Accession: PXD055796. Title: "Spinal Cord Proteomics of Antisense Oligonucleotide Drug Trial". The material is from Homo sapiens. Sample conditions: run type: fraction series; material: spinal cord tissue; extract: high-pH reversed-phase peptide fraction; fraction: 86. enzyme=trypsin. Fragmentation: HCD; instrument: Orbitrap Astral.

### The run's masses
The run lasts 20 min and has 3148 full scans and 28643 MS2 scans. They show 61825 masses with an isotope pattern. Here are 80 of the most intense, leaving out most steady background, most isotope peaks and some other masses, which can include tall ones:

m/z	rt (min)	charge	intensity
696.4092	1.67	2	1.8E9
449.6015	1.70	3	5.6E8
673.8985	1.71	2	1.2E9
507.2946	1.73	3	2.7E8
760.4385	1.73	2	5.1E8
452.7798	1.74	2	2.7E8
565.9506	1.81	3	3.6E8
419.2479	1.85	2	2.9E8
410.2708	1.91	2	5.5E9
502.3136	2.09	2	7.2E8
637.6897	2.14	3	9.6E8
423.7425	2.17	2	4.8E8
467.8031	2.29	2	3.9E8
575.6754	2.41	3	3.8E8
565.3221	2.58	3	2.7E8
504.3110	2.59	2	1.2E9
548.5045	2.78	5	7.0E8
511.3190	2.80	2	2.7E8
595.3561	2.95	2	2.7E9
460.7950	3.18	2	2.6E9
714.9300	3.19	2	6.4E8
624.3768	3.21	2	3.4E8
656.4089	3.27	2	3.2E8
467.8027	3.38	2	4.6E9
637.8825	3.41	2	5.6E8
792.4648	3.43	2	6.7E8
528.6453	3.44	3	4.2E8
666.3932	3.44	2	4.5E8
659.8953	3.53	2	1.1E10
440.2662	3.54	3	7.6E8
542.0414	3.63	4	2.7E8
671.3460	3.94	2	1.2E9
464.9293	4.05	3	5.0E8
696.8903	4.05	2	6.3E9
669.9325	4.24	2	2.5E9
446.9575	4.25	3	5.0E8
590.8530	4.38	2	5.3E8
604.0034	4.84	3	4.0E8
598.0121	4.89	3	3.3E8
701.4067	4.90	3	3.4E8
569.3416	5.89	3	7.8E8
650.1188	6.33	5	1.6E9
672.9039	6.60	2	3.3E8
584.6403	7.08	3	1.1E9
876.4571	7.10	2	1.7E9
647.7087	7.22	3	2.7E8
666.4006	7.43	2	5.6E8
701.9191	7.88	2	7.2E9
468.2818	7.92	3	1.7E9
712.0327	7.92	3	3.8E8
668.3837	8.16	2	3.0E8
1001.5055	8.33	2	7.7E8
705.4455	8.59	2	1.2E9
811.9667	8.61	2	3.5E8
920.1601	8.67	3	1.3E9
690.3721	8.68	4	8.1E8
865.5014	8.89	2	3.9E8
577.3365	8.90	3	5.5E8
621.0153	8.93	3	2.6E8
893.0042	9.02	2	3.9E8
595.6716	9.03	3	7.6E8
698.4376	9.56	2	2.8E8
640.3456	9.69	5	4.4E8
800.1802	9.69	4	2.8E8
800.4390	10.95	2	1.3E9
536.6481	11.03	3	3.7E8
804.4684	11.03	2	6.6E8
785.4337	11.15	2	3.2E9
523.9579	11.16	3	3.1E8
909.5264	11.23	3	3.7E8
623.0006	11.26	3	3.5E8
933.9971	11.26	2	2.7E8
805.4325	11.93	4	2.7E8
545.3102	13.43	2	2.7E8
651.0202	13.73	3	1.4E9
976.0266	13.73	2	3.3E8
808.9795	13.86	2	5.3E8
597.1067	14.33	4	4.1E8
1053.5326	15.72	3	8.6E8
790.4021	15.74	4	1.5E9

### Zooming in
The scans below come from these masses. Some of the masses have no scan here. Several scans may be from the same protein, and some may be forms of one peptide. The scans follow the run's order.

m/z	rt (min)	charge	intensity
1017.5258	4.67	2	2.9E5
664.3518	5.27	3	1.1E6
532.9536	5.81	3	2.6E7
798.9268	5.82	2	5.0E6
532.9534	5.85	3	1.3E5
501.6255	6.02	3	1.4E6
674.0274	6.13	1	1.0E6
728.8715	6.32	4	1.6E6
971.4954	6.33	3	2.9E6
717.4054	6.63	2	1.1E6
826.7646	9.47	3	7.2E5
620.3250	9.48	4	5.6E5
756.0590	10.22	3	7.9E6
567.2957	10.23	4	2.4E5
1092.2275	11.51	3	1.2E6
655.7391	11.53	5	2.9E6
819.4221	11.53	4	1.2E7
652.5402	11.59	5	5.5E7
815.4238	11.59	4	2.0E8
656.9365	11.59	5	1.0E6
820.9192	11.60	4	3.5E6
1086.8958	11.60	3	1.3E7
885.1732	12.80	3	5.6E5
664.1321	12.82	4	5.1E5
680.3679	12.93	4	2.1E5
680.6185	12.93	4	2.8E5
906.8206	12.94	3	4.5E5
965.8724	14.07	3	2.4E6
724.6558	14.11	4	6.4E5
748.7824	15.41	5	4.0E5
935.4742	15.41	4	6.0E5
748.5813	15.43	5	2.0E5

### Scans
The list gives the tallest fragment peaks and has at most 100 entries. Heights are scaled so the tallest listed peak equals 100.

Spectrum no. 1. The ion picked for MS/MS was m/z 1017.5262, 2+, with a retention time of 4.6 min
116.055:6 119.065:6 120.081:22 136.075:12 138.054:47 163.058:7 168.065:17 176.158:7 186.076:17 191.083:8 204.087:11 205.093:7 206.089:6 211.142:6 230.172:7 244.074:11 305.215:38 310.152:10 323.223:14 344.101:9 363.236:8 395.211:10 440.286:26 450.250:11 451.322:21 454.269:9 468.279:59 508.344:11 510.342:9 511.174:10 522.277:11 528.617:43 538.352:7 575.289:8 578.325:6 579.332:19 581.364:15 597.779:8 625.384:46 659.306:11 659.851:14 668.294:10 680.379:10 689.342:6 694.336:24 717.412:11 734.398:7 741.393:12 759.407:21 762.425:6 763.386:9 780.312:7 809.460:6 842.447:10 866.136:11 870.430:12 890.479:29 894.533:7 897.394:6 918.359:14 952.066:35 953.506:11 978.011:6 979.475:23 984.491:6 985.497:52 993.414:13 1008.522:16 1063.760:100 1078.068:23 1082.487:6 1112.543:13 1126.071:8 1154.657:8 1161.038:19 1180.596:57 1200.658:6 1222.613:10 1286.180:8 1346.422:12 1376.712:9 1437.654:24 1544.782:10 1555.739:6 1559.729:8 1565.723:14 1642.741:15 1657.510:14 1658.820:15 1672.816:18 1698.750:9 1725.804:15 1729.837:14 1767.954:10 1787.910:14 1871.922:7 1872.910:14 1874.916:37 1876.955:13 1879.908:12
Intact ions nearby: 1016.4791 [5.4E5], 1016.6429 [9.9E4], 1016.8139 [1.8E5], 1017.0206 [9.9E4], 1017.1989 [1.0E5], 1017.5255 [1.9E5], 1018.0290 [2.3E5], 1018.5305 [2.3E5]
Annotated peaks: 451.322 -> y1 +K(tmtpro); 538.352 -> y2 +S; 625.384 -> y3 +S; 468.279 -> b1 +(tmtpro)-Y; 581.364 -> b2 +I; 741.393 -> b3 +C(cam); 870.430 -> b4 +E; 984.491 -> b5 +N; 1112.543 -> b6 +Q; 1565.723 -> b11-H2O; 440.286 -> a1; 842.447 -> a4; 1008.522 -> precursor-H2O 2+; 136.075 -> immonium Y; 305.215 -> cleaved tag
Assignment: (tmtpro)-YIC(cam)ENQDS(-h2o)ISSK(tmtpro) 45% / (tmtpro)-YIC(cam)ENQD(-h2o)SISSK(tmtpro) 40%
These differ only in where the modification sits.
Source protein: Albumin (ALB, P02768)

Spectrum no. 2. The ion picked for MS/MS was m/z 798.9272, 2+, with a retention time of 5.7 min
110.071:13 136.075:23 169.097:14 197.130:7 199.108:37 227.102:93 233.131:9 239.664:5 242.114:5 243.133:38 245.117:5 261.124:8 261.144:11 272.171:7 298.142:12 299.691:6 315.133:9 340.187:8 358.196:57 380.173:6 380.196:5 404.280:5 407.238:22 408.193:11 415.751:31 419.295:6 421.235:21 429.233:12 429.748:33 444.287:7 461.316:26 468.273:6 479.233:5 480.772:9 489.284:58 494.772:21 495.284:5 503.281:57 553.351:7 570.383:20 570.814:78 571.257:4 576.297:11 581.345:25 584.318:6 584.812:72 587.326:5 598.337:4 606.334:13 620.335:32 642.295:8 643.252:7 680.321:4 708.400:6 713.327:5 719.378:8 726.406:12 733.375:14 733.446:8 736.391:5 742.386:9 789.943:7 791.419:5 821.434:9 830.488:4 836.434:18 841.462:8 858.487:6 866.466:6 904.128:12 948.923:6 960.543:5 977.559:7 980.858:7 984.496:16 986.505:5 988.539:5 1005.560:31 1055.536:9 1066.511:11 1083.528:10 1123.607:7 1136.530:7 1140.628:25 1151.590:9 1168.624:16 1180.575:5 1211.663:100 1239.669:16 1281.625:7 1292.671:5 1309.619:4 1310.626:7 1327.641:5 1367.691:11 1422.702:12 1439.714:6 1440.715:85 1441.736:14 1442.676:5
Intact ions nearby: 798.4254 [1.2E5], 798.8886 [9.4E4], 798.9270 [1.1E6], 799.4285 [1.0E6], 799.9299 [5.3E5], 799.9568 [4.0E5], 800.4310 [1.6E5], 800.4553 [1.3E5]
Annotated peaks: 261.144 -> y2 +EL; 358.196 -> y3 +P; 429.233 -> y4 +A; 1136.530 -> y9; 461.316 -> b1 +(tmtpro)-R; 858.487 -> b4 +HPY; 1005.560 -> b5 +F; 503.281 -> b5 2+; 1168.624 -> b6 +Y; 584.812 -> b6 2+; 1239.669 -> b7 +A; 620.335 -> b7 2+; 733.375 -> b9 2+ +PE; 243.133 -> y2-H2O; 340.187 -> y3-H2O; 581.345 -> b2-NH3; 841.462 -> b4-NH3; 988.539 -> b5-NH3; 494.772 -> b5-NH3 2+; 1151.590 -> b6-NH3; 576.297 -> b6-NH3 2+; 570.383 -> a2; 830.488 -> a4; 977.559 -> a5; 1140.628 -> a6; 1211.663 -> a7; 408.193 -> PYF internal; 571.257 -> PYFY internal; 110.071 -> immonium H; 136.075 -> immonium Y
Assignment: (tmtpro)-RHPYFYAPEL 99%
Source protein: Albumin (ALB, P02768)

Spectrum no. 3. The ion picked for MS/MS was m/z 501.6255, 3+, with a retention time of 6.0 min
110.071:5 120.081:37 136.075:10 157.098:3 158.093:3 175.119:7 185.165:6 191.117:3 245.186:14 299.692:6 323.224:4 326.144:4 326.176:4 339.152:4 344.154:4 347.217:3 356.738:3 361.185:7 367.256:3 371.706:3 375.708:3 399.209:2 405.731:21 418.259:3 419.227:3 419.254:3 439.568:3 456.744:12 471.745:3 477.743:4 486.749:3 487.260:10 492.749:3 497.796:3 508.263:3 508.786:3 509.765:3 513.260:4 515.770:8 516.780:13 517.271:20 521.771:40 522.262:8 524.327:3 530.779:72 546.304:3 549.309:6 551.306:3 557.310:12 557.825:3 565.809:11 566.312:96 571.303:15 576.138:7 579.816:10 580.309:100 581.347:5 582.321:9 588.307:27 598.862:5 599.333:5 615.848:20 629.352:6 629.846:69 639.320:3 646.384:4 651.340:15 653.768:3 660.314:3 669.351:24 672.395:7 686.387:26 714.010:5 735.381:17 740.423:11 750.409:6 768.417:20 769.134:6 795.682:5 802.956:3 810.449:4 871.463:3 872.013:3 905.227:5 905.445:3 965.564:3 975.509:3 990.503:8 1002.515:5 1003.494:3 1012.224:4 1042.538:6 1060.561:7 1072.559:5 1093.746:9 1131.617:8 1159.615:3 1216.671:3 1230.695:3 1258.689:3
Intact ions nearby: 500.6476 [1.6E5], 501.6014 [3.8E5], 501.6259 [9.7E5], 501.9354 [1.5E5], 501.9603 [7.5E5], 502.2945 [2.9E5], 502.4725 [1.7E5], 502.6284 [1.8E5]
Annotated peaks: 245.186 -> y2 +LL; 1042.538 -> y9; 299.692 -> b2 2+ +(tmtpro)-RH; 810.449 -> b4 +PD; 405.731 -> b4 2+; 487.260 -> b5 2+ +Y; 1060.561 -> b6 +S; 530.779 -> b6 2+; 1159.615 -> b7 +V; 580.309 -> b7 2+; 1258.689 -> b8 +V; 629.846 -> b8 2+; 686.387 -> b9 2+ +L; 581.347 -> b2-NH3; 521.771 -> b6-H2O 2+; 522.262 -> b6-NH3 2+; 571.303 -> b7-H2O 2+; 1131.617 -> a7; 1230.695 -> a8; 110.071 -> immonium H; 136.075 -> immonium Y
Assignment: (tmtpro)-RHPDYSVVLL 99%
Source protein: Albumin (ALB, P02768)

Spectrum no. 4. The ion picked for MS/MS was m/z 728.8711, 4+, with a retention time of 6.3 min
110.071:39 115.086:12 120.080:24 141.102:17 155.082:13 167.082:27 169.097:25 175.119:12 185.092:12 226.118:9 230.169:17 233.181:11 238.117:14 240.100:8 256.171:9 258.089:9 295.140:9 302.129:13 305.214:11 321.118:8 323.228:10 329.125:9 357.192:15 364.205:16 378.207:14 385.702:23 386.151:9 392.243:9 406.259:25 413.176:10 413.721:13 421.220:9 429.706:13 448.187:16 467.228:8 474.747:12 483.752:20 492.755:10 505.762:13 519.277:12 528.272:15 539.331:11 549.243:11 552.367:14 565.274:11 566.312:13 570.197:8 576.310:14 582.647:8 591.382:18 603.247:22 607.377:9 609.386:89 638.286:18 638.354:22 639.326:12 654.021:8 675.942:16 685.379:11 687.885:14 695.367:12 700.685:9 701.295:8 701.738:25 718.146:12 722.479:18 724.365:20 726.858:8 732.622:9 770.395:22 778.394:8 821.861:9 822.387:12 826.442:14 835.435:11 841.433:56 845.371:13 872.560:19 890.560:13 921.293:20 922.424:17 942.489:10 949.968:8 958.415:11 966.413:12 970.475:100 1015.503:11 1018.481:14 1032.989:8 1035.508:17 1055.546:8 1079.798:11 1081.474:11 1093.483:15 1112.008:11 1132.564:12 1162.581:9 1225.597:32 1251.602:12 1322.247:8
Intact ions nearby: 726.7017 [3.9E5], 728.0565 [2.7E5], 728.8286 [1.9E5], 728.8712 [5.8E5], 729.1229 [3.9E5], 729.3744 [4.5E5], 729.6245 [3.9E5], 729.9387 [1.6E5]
Annotated peaks: 552.367 -> y2 +TK(tmtpro); 609.386 -> y3 +G; 890.560 -> y6 +PAL; 638.354 -> y10 2+; 392.243 -> b1 +(tmtpro)-S; 566.312 -> b3 +SS; 770.395 -> b5 +FG; 841.433 -> b6 +A; 970.475 -> b7 +E; 1225.597 -> b10 +PSA; 591.382 -> y3-H2O; 835.435 -> y16-H2O 2+; 695.367 -> b4-H2O; 724.365 -> precursor-H2O 4+; 226.118 -> APG internal; 329.125 -> AC(cam)P internal; 413.176 -> PGGGGS internal; 120.080 -> immonium F; 305.214 -> cleaved tag
Assignment: (tmtpro)-SSSFGAEPSAPGGGGSPGAC(cam)PALGTK(tmtpro) 90%
Source protein: Reticulon-3 (RTN3, O95197)

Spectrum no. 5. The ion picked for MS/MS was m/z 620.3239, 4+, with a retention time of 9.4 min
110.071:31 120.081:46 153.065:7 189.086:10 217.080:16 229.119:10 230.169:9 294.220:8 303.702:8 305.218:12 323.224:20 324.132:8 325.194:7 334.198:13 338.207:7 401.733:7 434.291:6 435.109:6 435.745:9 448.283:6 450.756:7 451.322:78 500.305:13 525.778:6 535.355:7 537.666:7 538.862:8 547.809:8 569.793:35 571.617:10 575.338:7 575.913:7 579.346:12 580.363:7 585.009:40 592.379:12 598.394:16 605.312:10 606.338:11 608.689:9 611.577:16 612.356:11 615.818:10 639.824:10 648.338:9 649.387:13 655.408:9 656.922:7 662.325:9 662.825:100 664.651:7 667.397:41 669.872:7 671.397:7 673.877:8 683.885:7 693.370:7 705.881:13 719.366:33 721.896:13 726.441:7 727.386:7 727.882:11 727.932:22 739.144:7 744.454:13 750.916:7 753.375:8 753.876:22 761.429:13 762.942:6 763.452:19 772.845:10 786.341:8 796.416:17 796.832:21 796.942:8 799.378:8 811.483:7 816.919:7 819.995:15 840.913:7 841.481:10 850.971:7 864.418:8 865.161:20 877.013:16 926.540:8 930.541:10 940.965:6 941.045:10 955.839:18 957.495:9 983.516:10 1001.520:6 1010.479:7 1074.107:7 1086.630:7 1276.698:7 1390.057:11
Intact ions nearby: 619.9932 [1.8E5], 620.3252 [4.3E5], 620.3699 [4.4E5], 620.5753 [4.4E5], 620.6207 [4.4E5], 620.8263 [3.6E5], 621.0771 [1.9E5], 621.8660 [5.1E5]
Annotated peaks: 451.322 -> y1 +K(tmtpro); 580.363 -> y2 +E; 667.397 -> y3 +S; 334.198 -> y3 2+; 606.338 -> b3 +(tmtpro)-AET; 1001.520 -> b6 +FTF; 569.793 -> b7 2+ +H; 605.312 -> b8 2+ +A; 662.825 -> b9 2+ +D; 719.366 -> b10 2+ +I; 799.378 -> b11 2+ +C(cam); 434.291 -> y1-NH3; 649.387 -> y3-H2O; 325.194 -> y3-H2O 2+; 763.452 -> y4-NH3; 983.516 -> b6-H2O; 940.965 -> b14-H2O 2+; 615.818 -> precursor-H2O 4+; 110.071 -> immonium H; 120.081 -> immonium F
Assignment: (tmtpro)-AETFTFHADIC(cam)TLSEK(tmtpro) 99%
Source protein: Albumin (ALB, P02768)

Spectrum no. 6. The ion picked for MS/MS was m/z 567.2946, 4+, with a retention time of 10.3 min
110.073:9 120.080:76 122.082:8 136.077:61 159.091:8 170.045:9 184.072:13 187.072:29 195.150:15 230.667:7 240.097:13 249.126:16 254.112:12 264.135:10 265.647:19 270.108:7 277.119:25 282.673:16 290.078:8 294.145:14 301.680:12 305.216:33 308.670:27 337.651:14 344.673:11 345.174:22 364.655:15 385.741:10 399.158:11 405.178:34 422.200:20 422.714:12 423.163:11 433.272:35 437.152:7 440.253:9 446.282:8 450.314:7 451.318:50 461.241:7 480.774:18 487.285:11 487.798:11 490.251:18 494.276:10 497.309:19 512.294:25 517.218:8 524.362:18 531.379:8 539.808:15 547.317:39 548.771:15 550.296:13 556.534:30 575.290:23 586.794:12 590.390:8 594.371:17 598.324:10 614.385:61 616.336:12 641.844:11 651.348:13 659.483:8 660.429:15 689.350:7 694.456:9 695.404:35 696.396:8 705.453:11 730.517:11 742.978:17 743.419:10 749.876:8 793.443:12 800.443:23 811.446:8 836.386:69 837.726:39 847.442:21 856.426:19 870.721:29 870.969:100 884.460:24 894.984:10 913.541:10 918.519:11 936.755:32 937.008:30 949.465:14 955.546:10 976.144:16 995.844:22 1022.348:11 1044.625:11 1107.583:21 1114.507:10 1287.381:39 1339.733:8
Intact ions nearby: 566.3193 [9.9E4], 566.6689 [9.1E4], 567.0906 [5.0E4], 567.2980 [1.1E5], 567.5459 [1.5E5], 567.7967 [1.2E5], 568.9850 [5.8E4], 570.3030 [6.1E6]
Annotated peaks: 451.318 -> y1 +K(tmtpro); 614.385 -> y2 +Y; 743.419 -> y3 +E; 800.443 -> y4 +G; 913.541 -> y5 +L; 433.272 -> b1 +(tmtpro)-Q; 547.317 -> b2 +N; 836.386 -> b4 +C(cam)E; 949.465 -> b5 +L; 512.294 -> y6-H2O 2+; 405.178 -> FEQ internal; 120.080 -> immonium F; 136.077 -> immonium Y
Assignment: (tmtpro)-QNC(cam)ELFEQLGEYK(tmtpro) 99%
Source protein: Albumin (ALB, P02768)

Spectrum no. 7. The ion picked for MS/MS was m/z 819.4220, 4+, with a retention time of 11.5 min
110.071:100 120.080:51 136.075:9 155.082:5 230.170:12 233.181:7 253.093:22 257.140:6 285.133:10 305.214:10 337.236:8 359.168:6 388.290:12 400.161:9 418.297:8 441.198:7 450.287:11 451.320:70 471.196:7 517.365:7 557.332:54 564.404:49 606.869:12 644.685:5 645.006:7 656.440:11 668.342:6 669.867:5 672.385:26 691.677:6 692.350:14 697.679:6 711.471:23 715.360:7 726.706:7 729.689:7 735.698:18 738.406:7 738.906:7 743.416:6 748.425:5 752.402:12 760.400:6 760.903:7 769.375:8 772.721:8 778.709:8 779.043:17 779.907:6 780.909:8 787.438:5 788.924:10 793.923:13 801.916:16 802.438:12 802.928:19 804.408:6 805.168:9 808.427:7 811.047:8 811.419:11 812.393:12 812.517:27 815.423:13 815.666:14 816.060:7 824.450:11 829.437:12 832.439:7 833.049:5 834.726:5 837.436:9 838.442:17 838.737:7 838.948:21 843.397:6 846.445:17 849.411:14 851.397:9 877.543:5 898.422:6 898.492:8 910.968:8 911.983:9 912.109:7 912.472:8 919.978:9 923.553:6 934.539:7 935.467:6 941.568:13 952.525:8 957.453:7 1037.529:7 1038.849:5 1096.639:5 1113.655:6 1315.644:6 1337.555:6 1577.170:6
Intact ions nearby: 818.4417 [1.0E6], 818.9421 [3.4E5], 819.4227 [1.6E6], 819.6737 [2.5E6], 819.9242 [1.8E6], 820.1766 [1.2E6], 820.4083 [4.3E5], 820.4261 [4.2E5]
Annotated peaks: 451.320 -> y1 +K(tmtpro); 564.404 -> y2 +L; 711.471 -> y3 +F; 812.517 -> y4 +T; 941.568 -> y5 +E; 418.297 -> b1 +(tmtpro)-L; 517.365 -> b2 +V; 337.236 -> b3 2+ +R; 450.287 -> b5 2+ +PE; 1113.655 -> b7 +VD; 557.332 -> b7 2+; 606.869 -> b8 2+ +V; 672.385 -> b9 2+ +M; 752.402 -> b10 2+ +C(cam); 802.928 -> b11 2+ +T; 838.442 -> b12 2+ +A; 911.983 -> b13 2+ +F; 697.679 -> b15 3+ +H(ox)D; 735.698 -> b16 3+ +N; 778.709 -> b17 3+ +E; 923.553 -> y5-H2O; 957.453 -> y13-H2O 2+; 656.440 -> b3-NH3; 1096.639 -> b7-NH3; 793.923 -> b11-H2O 2+; 829.437 -> b12-H2O 2+; 441.198 -> PEVD internal; 110.071 -> immonium H; 120.080 -> immonium F; 305.214 -> cleaved tag; 779.043 -> b17 3+ 13C; 838.948 -> b12 2+ 13C
Assignment: (tmtpro)-LVRPEVDVMC(cam)TAFH(ox)DNEETFLK(tmtpro) 55% / (tmtpro)-LVRPEVDVM(ox)C(cam)TAFHDNEETFLK(tmtpro) 45%
These differ only in where the modification sits.
Source protein: Albumin (ALB, P02768)

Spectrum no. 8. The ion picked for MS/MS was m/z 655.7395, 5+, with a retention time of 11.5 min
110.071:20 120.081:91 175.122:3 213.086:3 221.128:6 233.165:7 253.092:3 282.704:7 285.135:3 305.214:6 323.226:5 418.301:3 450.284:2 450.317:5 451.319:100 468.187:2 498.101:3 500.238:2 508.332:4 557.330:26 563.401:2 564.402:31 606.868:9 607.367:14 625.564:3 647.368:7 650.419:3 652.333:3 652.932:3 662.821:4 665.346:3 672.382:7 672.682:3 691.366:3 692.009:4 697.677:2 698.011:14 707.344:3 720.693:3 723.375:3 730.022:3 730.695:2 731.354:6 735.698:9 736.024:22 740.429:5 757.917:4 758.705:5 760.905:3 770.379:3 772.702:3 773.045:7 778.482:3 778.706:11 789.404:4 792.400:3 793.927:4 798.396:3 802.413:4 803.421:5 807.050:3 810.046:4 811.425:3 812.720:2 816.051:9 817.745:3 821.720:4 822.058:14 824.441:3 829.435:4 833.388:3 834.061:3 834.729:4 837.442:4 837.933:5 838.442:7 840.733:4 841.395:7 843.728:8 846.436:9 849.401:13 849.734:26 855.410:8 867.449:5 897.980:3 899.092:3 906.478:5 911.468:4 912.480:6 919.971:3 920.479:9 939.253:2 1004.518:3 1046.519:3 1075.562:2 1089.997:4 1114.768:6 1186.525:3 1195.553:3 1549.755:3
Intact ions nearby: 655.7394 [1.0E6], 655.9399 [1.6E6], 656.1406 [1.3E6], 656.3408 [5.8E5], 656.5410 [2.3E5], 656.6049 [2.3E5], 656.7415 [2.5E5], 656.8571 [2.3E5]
Annotated peaks: 451.319 -> y1 +K(tmtpro); 564.402 -> y2 +L; 282.704 -> y2 2+; 792.400 -> y10 2+; 418.301 -> b1 +(tmtpro)-L; 450.284 -> b5 2+; 557.330 -> b7 2+ +VD; 606.868 -> b8 2+ +V; 846.436 -> b12 2+; 919.971 -> b13 2+ +F; 697.677 -> b15 3+ +HD; 735.698 -> b16 3+ +N; 778.706 -> b17 3+ +E; 821.720 -> b18 3+ +E; 855.410 -> b19 3+ +T; 802.413 -> b11-NH3 2+; 837.442 -> b12-H2O 2+; 837.933 -> b12-NH3 2+; 911.468 -> b13-NH3 2+; 652.333 -> precursor-NH3 5+; 253.092 -> HD internal; 285.135 -> FH internal; 110.071 -> immonium H; 120.081 -> immonium F; 305.214 -> cleaved tag; 838.442 -> b12-NH3 2+ 13C
Assignment: (tmtpro)-LVRPEVDVM(ox)C(cam)TAFHDNEETFLK(tmtpro) 99%
Source protein: Albumin (ALB, P02768)

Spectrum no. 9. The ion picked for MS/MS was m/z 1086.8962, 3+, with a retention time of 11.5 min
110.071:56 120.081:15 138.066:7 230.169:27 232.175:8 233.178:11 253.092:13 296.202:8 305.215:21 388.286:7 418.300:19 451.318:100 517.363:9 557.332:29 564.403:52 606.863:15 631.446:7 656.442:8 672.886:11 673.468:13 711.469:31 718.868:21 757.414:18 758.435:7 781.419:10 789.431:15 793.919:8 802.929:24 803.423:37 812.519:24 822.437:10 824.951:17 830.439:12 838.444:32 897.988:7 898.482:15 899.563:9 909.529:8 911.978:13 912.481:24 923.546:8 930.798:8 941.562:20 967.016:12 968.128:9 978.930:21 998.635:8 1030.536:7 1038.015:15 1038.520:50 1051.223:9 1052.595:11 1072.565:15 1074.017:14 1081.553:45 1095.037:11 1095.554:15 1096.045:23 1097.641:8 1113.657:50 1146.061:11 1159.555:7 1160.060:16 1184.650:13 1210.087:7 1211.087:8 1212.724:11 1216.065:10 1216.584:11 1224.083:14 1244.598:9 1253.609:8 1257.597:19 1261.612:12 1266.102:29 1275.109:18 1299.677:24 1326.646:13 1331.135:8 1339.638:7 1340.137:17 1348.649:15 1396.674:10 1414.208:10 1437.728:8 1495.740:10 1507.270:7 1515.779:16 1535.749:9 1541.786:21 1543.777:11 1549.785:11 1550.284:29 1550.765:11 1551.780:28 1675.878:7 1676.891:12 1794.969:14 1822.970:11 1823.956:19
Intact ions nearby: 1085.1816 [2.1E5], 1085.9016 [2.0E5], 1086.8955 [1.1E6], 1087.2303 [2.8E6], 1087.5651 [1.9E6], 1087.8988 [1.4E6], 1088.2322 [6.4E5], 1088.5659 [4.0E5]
Against scan 8, the neutral mass is about 15.99 Da lighter. Shared peaks include scan 8's b1, b7 2+, b8 2+, y1 and y2. Moved by the same mass, divided by the ion's charge: that scan's b12 2+ to 838.444, b13 2+ to 911.978.
Annotated peaks: 451.318 -> y1 +K(tmtpro); 564.403 -> y2 +L; 711.469 -> y3 +F; 812.519 -> y4 +T; 941.562 -> y5 +E; 1184.650 -> y7 +NE; 1299.677 -> y8 +D; 718.868 -> y9 2+ +H; 418.300 -> b1 +(tmtpro)-L; 517.363 -> b2 +V; 673.468 -> b3 +R; 899.563 -> b5 +PE; 998.635 -> b6 +V; 1113.657 -> b7 +D; 557.332 -> b7 2+; 1212.724 -> b8 +V; 606.863 -> b8 2+; 802.929 -> b11 2+ +MC(cam)T; 1675.878 -> b12 +A; 838.444 -> b12 2+; 1822.970 -> b13 +F; 911.978 -> b13 2+; 1038.015 -> b15 2+ +HD; 1095.037 -> b16 2+ +N; 1159.555 -> b17 2+ +E; 1224.083 -> b18 2+ +E; 923.546 -> y5-H2O; 1052.595 -> y6-H2O; 656.442 -> b3-NH3; 793.919 -> b11-H2O 2+; 1266.102 -> b19-NH3 2+; 1339.638 -> b20-NH3 2+; 253.092 -> HD internal; 110.071 -> immonium H; 120.081 -> immonium F; 305.215 -> cleaved tag; 803.423 -> b11 2+ 13C; 912.481 -> b13 2+ 13C; 1160.060 -> b17 2+ 13C; 1340.137 -> b20-NH3 2+ 13C; 1676.891 -> b12 13C
Assignment: (tmtpro)-LVRPEVDVMC(cam)TAFHDNEETFLK(tmtpro) 99%
Source protein: Albumin (ALB, P02768)

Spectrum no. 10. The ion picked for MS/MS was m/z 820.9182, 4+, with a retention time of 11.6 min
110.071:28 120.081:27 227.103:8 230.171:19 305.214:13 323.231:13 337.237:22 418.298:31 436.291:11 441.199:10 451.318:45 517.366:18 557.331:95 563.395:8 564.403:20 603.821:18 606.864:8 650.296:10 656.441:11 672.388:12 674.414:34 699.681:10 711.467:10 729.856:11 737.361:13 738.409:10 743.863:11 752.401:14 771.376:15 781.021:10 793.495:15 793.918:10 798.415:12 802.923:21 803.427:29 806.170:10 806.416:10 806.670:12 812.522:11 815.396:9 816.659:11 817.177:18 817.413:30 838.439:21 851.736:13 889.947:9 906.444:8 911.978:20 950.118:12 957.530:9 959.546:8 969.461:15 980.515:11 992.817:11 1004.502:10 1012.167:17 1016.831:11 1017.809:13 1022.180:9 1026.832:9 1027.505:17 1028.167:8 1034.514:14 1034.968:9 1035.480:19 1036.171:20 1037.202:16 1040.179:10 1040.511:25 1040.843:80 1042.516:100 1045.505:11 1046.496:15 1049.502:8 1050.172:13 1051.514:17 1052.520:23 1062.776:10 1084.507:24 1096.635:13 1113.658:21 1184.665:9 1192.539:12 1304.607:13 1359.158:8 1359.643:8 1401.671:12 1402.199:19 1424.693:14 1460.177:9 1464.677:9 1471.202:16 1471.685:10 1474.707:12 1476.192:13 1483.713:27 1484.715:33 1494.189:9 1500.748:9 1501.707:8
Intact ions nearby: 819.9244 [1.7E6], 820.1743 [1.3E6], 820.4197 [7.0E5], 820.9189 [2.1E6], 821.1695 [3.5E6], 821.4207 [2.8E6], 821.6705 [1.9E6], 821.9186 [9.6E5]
Compared with scan 9, this peptide measures about 21.98 Da heavier. The peaks in common include scan 9's b8 2+, b11 2+, b12 2+, b13 2+, y1, y2, y3 and y4. Moved by the same mass, divided by the ion's charge: scan 9's y9 2+ to 729.856.
Annotated peaks: 451.318 -> y1 +K(tmtpro); 564.403 -> y2 +L; 711.467 -> y3 +F; 812.522 -> y4 +T; 603.821 -> y7 2+ +NEE(na); 729.856 -> y9 2+ +HD; 969.461 -> y13 2+; 1034.968 -> y14 2+ +M; 1084.507 -> y15 2+ +V; 1304.607 -> y19 2+; 418.298 -> b1 +(tmtpro)-L; 517.366 -> b2 +V; 337.237 -> b3 2+ +R; 1113.658 -> b7; 557.331 -> b7 2+; 606.864 -> b8 2+ +V; 672.388 -> b9 2+ +M; 752.401 -> b10 2+ +C(cam); 802.923 -> b11 2+ +T; 838.439 -> b12 2+ +A; 911.978 -> b13 2+ +F; 980.515 -> b14 2+ +H; 1359.158 -> b20 2+; 656.441 -> b3-NH3; 1096.635 -> b7-NH3; 793.918 -> b11-H2O 2+; 816.659 -> precursor-NH3 4+; 441.199 -> PEVD internal; 110.071 -> immonium H; 120.081 -> immonium F; 305.214 -> cleaved tag; 803.427 -> b11 2+ 13C
Assignment: (tmtpro)-LVRPEVDVMC(cam)TAFHDNEETFLK(tmtpro) + a sodium ion in place of a proton (+21.982 Da) (site open) 90%
Source protein: Albumin (ALB, P02768)

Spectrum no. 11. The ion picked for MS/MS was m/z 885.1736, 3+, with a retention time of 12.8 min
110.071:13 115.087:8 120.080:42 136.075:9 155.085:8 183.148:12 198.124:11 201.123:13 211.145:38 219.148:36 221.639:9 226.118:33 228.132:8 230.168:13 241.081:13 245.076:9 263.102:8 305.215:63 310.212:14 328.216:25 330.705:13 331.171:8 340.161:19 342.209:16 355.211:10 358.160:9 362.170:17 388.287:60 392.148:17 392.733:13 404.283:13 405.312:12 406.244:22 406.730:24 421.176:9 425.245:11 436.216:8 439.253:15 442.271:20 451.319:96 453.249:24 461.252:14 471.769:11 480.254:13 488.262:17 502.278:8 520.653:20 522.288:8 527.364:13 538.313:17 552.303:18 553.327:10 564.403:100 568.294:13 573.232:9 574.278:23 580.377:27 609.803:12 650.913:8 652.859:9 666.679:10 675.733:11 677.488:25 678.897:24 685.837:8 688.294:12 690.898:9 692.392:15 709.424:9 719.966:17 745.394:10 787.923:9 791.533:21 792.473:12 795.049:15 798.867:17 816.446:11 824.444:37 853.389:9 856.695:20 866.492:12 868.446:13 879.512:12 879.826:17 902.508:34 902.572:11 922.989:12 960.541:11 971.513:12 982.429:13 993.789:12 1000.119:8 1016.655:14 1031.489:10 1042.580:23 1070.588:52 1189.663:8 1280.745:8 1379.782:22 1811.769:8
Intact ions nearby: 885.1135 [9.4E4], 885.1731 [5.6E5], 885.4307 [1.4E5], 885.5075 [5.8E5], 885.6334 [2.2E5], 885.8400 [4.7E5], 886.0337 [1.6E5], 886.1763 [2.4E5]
Annotated peaks: 451.319 -> y1 +K(tmtpro); 564.403 -> y2 +I; 677.488 -> y3 +L; 791.533 -> y4 +N; 1016.655 -> y6 +PQ; 792.473 -> y11 2+; 362.170 -> b3 +VFD; 1070.588 -> b6 +EFK(tmtpro); 1280.745 -> b8 +PL; 1379.782 -> b9 +V; 902.572 -> y5-NH3; 678.897 -> y9-NH3 2+; 1000.119 -> y12-NH3 2+; 922.989 -> b13-H2O 2+; 219.148 -> a2; 879.512 -> precursor-NH3 3+; 310.212 -> PLV internal; 340.161 -> PQN internal; 358.160 -> VEE internal; 392.148 -> FDE internal; 439.253 -> PLVE internal; 453.249 -> PQNL internal; 568.294 -> PLVEE internal; 709.424 -> EFK(tmtpro) internal; 824.444 -> DEFK(tmtpro) internal; 120.080 -> immonium F; 305.215 -> cleaved tag
Assignment: VFDEFK(tmtpro)PLVEEPQNLIK(tmtpro) 99%
Source protein: Albumin (ALB, P02768)

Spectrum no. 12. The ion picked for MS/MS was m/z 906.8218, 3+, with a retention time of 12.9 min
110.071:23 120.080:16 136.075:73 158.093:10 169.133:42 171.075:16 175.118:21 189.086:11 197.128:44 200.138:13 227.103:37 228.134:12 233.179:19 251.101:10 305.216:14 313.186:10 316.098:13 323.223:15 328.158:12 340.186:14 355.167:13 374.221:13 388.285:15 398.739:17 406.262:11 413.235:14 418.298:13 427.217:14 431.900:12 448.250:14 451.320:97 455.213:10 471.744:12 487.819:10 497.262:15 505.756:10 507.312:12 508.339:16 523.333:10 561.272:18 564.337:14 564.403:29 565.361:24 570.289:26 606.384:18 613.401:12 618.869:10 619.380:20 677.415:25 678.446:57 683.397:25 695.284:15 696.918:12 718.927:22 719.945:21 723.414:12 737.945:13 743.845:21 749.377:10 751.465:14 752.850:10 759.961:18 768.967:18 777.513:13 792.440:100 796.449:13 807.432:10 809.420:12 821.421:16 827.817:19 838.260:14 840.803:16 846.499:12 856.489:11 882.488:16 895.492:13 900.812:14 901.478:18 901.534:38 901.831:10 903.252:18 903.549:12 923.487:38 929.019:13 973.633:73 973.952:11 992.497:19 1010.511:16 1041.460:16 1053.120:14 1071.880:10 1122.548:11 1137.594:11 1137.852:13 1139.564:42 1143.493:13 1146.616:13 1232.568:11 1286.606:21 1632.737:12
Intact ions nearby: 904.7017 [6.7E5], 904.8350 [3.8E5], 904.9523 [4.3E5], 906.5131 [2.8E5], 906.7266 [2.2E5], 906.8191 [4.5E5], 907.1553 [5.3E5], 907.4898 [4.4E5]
Annotated peaks: 451.320 -> y1 +K(tmtpro); 564.403 -> y2 +L; 678.446 -> y3 +N; 777.513 -> y4 +V; 973.633 -> y6 +PV; 406.262 -> b1 +(tmtpro)-T; 507.312 -> b2 +T; 564.337 -> b3 +G; 677.415 -> b4 +L; 792.440 -> b5 +D; 923.487 -> b6 +M; 1010.511 -> b7 +S; 1139.564 -> b8 +E; 1632.737 -> b12; 992.497 -> b7-H2O; 895.492 -> a6; 900.812 -> precursor-H2O 3+; 313.186 -> VVN internal; 340.186 -> EIP internal; 427.217 -> SEIP internal; 136.075 -> immonium Y; 305.216 -> cleaved tag
Assignment: (tmtpro)-TTGLDMSEYNSEIPVVNLK(tmtpro) 99%
Source protein: Reticulon-3 (RTN3, O95197)

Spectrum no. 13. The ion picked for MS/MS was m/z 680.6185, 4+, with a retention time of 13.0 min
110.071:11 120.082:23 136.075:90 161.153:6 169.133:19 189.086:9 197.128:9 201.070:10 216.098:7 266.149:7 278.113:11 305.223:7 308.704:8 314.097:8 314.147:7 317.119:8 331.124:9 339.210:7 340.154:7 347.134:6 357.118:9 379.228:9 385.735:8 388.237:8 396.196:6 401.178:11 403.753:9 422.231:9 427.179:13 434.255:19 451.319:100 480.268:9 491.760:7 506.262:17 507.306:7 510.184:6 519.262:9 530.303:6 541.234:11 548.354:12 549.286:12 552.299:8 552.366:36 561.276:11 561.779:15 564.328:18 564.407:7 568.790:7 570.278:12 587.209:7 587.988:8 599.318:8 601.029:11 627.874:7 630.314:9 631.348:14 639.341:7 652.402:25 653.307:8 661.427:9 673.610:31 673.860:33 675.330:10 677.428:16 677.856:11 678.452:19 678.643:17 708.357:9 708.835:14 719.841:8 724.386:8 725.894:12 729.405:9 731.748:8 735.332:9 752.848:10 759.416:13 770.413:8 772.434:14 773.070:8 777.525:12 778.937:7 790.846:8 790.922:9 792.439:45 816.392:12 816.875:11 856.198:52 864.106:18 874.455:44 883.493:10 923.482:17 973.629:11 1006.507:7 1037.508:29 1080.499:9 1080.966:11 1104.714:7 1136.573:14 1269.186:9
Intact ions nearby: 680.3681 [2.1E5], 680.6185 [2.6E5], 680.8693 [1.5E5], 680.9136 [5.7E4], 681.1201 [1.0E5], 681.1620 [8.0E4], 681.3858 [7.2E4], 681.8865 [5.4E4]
Annotated peaks: 451.319 -> y1 +K(tmtpro); 564.407 -> y2 +L; 678.452 -> y3 +N; 777.525 -> y4 +V; 973.629 -> y6 +PV; 507.306 -> b2 +(tmtpro)-TT; 564.328 -> b3 +G; 677.428 -> b4 +L; 792.439 -> b5 +D; 923.482 -> b6 +M; 661.427 -> y3-NH3; 331.124 -> NSE internal; 136.075 -> immonium Y
Assignment: (tmtpro)-TTGLDMSEYNSEIPVVNLK(tmtpro) at M+1 99%
Source protein: Reticulon-3 (RTN3, O95197)

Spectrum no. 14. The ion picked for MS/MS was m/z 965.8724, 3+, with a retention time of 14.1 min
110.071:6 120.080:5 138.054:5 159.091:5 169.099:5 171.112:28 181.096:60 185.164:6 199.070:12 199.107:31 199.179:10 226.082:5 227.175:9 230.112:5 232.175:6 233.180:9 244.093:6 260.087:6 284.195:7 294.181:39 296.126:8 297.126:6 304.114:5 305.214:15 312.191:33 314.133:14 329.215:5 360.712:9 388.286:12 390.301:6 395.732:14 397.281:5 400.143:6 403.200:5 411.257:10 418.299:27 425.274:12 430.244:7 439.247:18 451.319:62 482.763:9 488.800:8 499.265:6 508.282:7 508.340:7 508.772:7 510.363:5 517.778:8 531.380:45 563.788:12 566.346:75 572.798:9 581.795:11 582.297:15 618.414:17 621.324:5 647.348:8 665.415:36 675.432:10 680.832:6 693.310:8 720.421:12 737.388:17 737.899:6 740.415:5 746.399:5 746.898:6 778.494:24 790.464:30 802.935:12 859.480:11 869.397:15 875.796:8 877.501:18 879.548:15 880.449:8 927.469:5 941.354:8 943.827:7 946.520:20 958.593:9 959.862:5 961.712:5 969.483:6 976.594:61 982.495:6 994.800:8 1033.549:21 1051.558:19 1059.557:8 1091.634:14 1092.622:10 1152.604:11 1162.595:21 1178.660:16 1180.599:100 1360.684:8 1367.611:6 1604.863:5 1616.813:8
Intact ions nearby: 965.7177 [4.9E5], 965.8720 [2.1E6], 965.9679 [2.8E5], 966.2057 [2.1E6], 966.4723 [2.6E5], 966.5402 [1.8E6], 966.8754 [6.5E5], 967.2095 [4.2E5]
Annotated peaks: 451.319 -> y1 +K(tmtpro); 566.346 -> y2 +D; 665.415 -> y3 +V; 778.494 -> y4 +L; 879.548 -> y5 +T; 976.594 -> y6 +P; 488.800 -> y6 2+; 1091.634 -> y7 +D; 1178.660 -> y8 +S; 418.299 -> b1 +(tmtpro)-L; 531.380 -> b2 +I; 618.414 -> b3 +S; 675.432 -> b4 +G; 790.464 -> b5 +D; 877.501 -> b6 +S; 1051.558 -> b8 +SS; 1180.599 -> b9 +E; 1604.863 -> b13; 958.593 -> y6-H2O; 859.480 -> b6-H2O; 946.520 -> b7-H2O; 1033.549 -> b8-H2O; 1162.595 -> b9-H2O; 1360.684 -> b11-H2O; 390.301 -> a1; 1152.604 -> a9; 959.862 -> precursor-H2O 3+; 171.112 -> PT-CO internal; 181.096 -> PT-H2O internal; 199.107 -> PT internal; 199.179 -> LL-CO internal; 227.175 -> LL internal; 260.087 -> SGD internal; 294.181 -> PTL-H2O internal; 296.126 -> SEP-H2O internal; 304.114 -> SSE internal; 312.191 -> PTL internal; 314.133 -> SEP internal; 411.257 -> PTLV internal; 425.274 -> PTLL internal; 305.214 -> cleaved tag
Assignment: (tmtpro)-LISGDSSSEPTLLLSDPTLVDK(tmtpro) 99%
Source protein: Collagen alpha-1(XXVIII) chain (COL28A1, Q2UY09)

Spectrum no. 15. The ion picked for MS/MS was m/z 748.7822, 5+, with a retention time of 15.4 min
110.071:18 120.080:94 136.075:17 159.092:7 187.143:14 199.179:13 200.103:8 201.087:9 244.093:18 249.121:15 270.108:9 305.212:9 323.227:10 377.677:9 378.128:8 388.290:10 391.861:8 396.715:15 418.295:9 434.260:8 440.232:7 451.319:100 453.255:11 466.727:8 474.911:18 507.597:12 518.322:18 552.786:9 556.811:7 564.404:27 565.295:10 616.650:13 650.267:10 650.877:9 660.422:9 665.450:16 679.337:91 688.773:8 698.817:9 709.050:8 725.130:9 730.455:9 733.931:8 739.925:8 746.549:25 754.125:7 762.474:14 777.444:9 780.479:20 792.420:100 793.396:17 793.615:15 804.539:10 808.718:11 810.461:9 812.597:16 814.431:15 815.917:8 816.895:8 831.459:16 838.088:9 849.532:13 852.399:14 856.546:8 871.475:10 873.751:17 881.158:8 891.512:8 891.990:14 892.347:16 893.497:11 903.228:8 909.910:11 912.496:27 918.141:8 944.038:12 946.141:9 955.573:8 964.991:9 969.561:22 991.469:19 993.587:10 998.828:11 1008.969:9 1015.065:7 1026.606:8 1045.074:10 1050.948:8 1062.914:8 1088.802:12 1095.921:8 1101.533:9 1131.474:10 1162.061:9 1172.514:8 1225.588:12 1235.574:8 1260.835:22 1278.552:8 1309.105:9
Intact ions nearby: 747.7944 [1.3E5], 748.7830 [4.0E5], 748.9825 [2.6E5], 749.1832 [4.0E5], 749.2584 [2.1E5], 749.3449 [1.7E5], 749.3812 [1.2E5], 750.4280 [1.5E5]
Annotated peaks: 451.319 -> y1 +K(tmtpro); 564.404 -> y2 +L; 665.450 -> y3 +T; 780.479 -> y4 +D; 434.260 -> b1 +(tmtpro)-E; 565.295 -> b2 +M; 679.337 -> b3 +N; 792.420 -> b4 +L; 1162.061 -> b17 2+; 1235.574 -> b18 2+ +F; 1309.105 -> b19 2+ +F; 762.474 -> y4-H2O; 891.512 -> y5-NH3; 378.128 -> FDD internal; 110.071 -> immonium H; 120.080 -> immonium F; 136.075 -> immonium Y; 305.212 -> cleaved tag
Assignment: (tmtpro)-EMNLIATDPEHVYQFDDFFTLQDTLK(tmtpro) at M+1 90%
Source protein: Collagen alpha-1(XXVIII) chain (COL28A1, Q2UY09)

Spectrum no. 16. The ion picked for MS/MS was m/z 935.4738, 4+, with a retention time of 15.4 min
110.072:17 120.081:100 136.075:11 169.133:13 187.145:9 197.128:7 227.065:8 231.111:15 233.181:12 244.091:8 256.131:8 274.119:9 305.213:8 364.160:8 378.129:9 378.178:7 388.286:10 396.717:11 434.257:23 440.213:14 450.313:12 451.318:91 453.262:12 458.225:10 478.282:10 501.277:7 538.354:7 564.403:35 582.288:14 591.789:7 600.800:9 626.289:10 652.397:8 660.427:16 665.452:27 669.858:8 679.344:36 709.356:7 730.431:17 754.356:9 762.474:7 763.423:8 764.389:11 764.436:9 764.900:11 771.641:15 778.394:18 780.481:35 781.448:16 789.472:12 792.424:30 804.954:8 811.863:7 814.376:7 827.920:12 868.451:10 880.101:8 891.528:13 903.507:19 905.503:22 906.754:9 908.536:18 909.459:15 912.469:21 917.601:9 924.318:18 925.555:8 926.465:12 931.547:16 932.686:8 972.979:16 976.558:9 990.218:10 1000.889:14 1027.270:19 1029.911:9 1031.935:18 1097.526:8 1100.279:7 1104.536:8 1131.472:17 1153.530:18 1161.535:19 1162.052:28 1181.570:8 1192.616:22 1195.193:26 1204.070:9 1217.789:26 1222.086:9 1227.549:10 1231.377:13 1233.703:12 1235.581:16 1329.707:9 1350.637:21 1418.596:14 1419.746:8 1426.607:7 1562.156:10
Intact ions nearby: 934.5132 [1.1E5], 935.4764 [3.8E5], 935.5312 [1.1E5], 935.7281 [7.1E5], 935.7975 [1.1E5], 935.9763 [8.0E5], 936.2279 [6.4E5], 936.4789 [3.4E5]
Annotated peaks: 451.318 -> y1 +K(tmtpro); 564.403 -> y2 +L; 665.452 -> y3 +T; 780.481 -> y4 +D; 908.536 -> y5 +Q; 434.257 -> b1 +(tmtpro)-E; 679.344 -> b3 +MN; 792.424 -> b4 +L; 905.503 -> b5 +I; 976.558 -> b6 +A; 1192.616 -> b8 +TD; 778.394 -> b11 2+ +PEH; 827.920 -> b12 2+ +V; 909.459 -> b13 2+ +Y; 1104.536 -> b16 2+ +QFD; 1162.052 -> b17 2+ +D; 1235.581 -> b18 2+ +F; 762.474 -> y4-H2O; 891.528 -> y5-NH3; 1153.530 -> b17-NH3 2+; 1350.637 -> b20-H2O 2+; 244.091 -> QD internal; 364.160 -> PEH internal; 378.129 -> FDD internal; 458.225 -> TLQD internal; 626.289 -> PEHVY internal; 754.356 -> PEHVYQ internal; 110.072 -> immonium H; 120.081 -> immonium F; 136.075 -> immonium Y; 305.213 -> cleaved tag
Assignment: (tmtpro)-EMNLIATDPEHVYQFDDFFTLQDTLK(tmtpro) 99%
Source protein: Collagen alpha-1(XXVIII) chain (COL28A1, Q2UY09)

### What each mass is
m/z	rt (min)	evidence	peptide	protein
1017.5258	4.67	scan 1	(tmtpro)-YIC(cam)ENQDS(-h2o)ISSK(tmtpro) (site uncertain)	ALB
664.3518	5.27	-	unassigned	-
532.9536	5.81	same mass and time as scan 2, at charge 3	(tmtpro)-RHPYFYAPEL	ALB
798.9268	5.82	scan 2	(tmtpro)-RHPYFYAPEL	ALB
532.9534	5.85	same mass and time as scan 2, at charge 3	(tmtpro)-RHPYFYAPEL	ALB
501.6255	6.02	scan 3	(tmtpro)-RHPDYSVVLL	ALB
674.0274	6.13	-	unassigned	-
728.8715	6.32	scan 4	(tmtpro)-SSSFGAEPSAPGGGGSPGAC(cam)PALGTK(tmtpro)	RTN3
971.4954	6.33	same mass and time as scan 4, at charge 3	(tmtpro)-SSSFGAEPSAPGGGGSPGAC(cam)PALGTK(tmtpro)	RTN3
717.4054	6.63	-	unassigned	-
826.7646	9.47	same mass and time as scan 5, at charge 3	(tmtpro)-AETFTFHADIC(cam)TLSEK(tmtpro)	ALB
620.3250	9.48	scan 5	(tmtpro)-AETFTFHADIC(cam)TLSEK(tmtpro)	ALB
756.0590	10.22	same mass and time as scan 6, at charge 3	(tmtpro)-QNC(cam)ELFEQLGEYK(tmtpro)	ALB
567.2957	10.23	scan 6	(tmtpro)-QNC(cam)ELFEQLGEYK(tmtpro)	ALB
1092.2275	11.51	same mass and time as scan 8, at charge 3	(tmtpro)-LVRPEVDVM(ox)C(cam)TAFHDNEETFLK(tmtpro)	ALB
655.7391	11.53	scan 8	(tmtpro)-LVRPEVDVM(ox)C(cam)TAFHDNEETFLK(tmtpro)	ALB
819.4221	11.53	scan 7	(tmtpro)-LVRPEVDVMC(cam)TAFH(ox)DNEETFLK(tmtpro) (site uncertain)	ALB
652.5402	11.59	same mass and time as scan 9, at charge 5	(tmtpro)-LVRPEVDVMC(cam)TAFHDNEETFLK(tmtpro)	ALB
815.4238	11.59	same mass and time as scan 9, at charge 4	(tmtpro)-LVRPEVDVMC(cam)TAFHDNEETFLK(tmtpro)	ALB
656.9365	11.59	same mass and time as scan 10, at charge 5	(tmtpro)-LVRPEVDVMC(cam)TAFHDNEETFLK(tmtpro) plus a sodium ion in place of a proton (+21.982 Da), site not determined	ALB
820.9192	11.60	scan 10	(tmtpro)-LVRPEVDVMC(cam)TAFHDNEETFLK(tmtpro) with a sodium ion in place of a proton (+21.982 Da) (unlocalised)	ALB
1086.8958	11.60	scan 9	(tmtpro)-LVRPEVDVMC(cam)TAFHDNEETFLK(tmtpro)	ALB
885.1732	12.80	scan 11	VFDEFK(tmtpro)PLVEEPQNLIK(tmtpro)	ALB
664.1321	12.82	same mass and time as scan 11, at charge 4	VFDEFK(tmtpro)PLVEEPQNLIK(tmtpro)	ALB
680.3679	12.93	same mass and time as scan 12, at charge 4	(tmtpro)-TTGLDMSEYNSEIPVVNLK(tmtpro)	RTN3
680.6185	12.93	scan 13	(tmtpro)-TTGLDMSEYNSEIPVVNLK(tmtpro) at M+1	RTN3
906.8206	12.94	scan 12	(tmtpro)-TTGLDMSEYNSEIPVVNLK(tmtpro)	RTN3
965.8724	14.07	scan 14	(tmtpro)-LISGDSSSEPTLLLSDPTLVDK(tmtpro)	COL28A1
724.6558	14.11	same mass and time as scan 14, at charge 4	(tmtpro)-LISGDSSSEPTLLLSDPTLVDK(tmtpro)	COL28A1
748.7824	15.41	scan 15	(tmtpro)-EMNLIATDPEHVYQFDDFFTLQDTLK(tmtpro) at M+1	COL28A1
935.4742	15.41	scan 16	(tmtpro)-EMNLIATDPEHVYQFDDFFTLQDTLK(tmtpro)	COL28A1
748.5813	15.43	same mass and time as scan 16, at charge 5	(tmtpro)-EMNLIATDPEHVYQFDDFFTLQDTLK(tmtpro)	COL28A1

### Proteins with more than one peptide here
- Scans 1, 2, 3, 5, 6, 7, 8, 9, 10 and 11: 7 peptides of Albumin (ALB, P02768). These scans cover residues 139-160, 169-178, 287-298, 361-370, 397-426 and 528-543 of its 609 residues.
- Scans 4, 12 and 13: 2 peptides of Reticulon-3 (RTN3, O95197). These scans cover residues 15-40 and 362-380 of its 1032 residues.
- Scans 14, 15 and 16: 2 peptides of Collagen alpha-1(XXVIII) chain (COL28A1, Q2UY09). These scans cover residues 201-222 and 948-973 of its 1125 residues.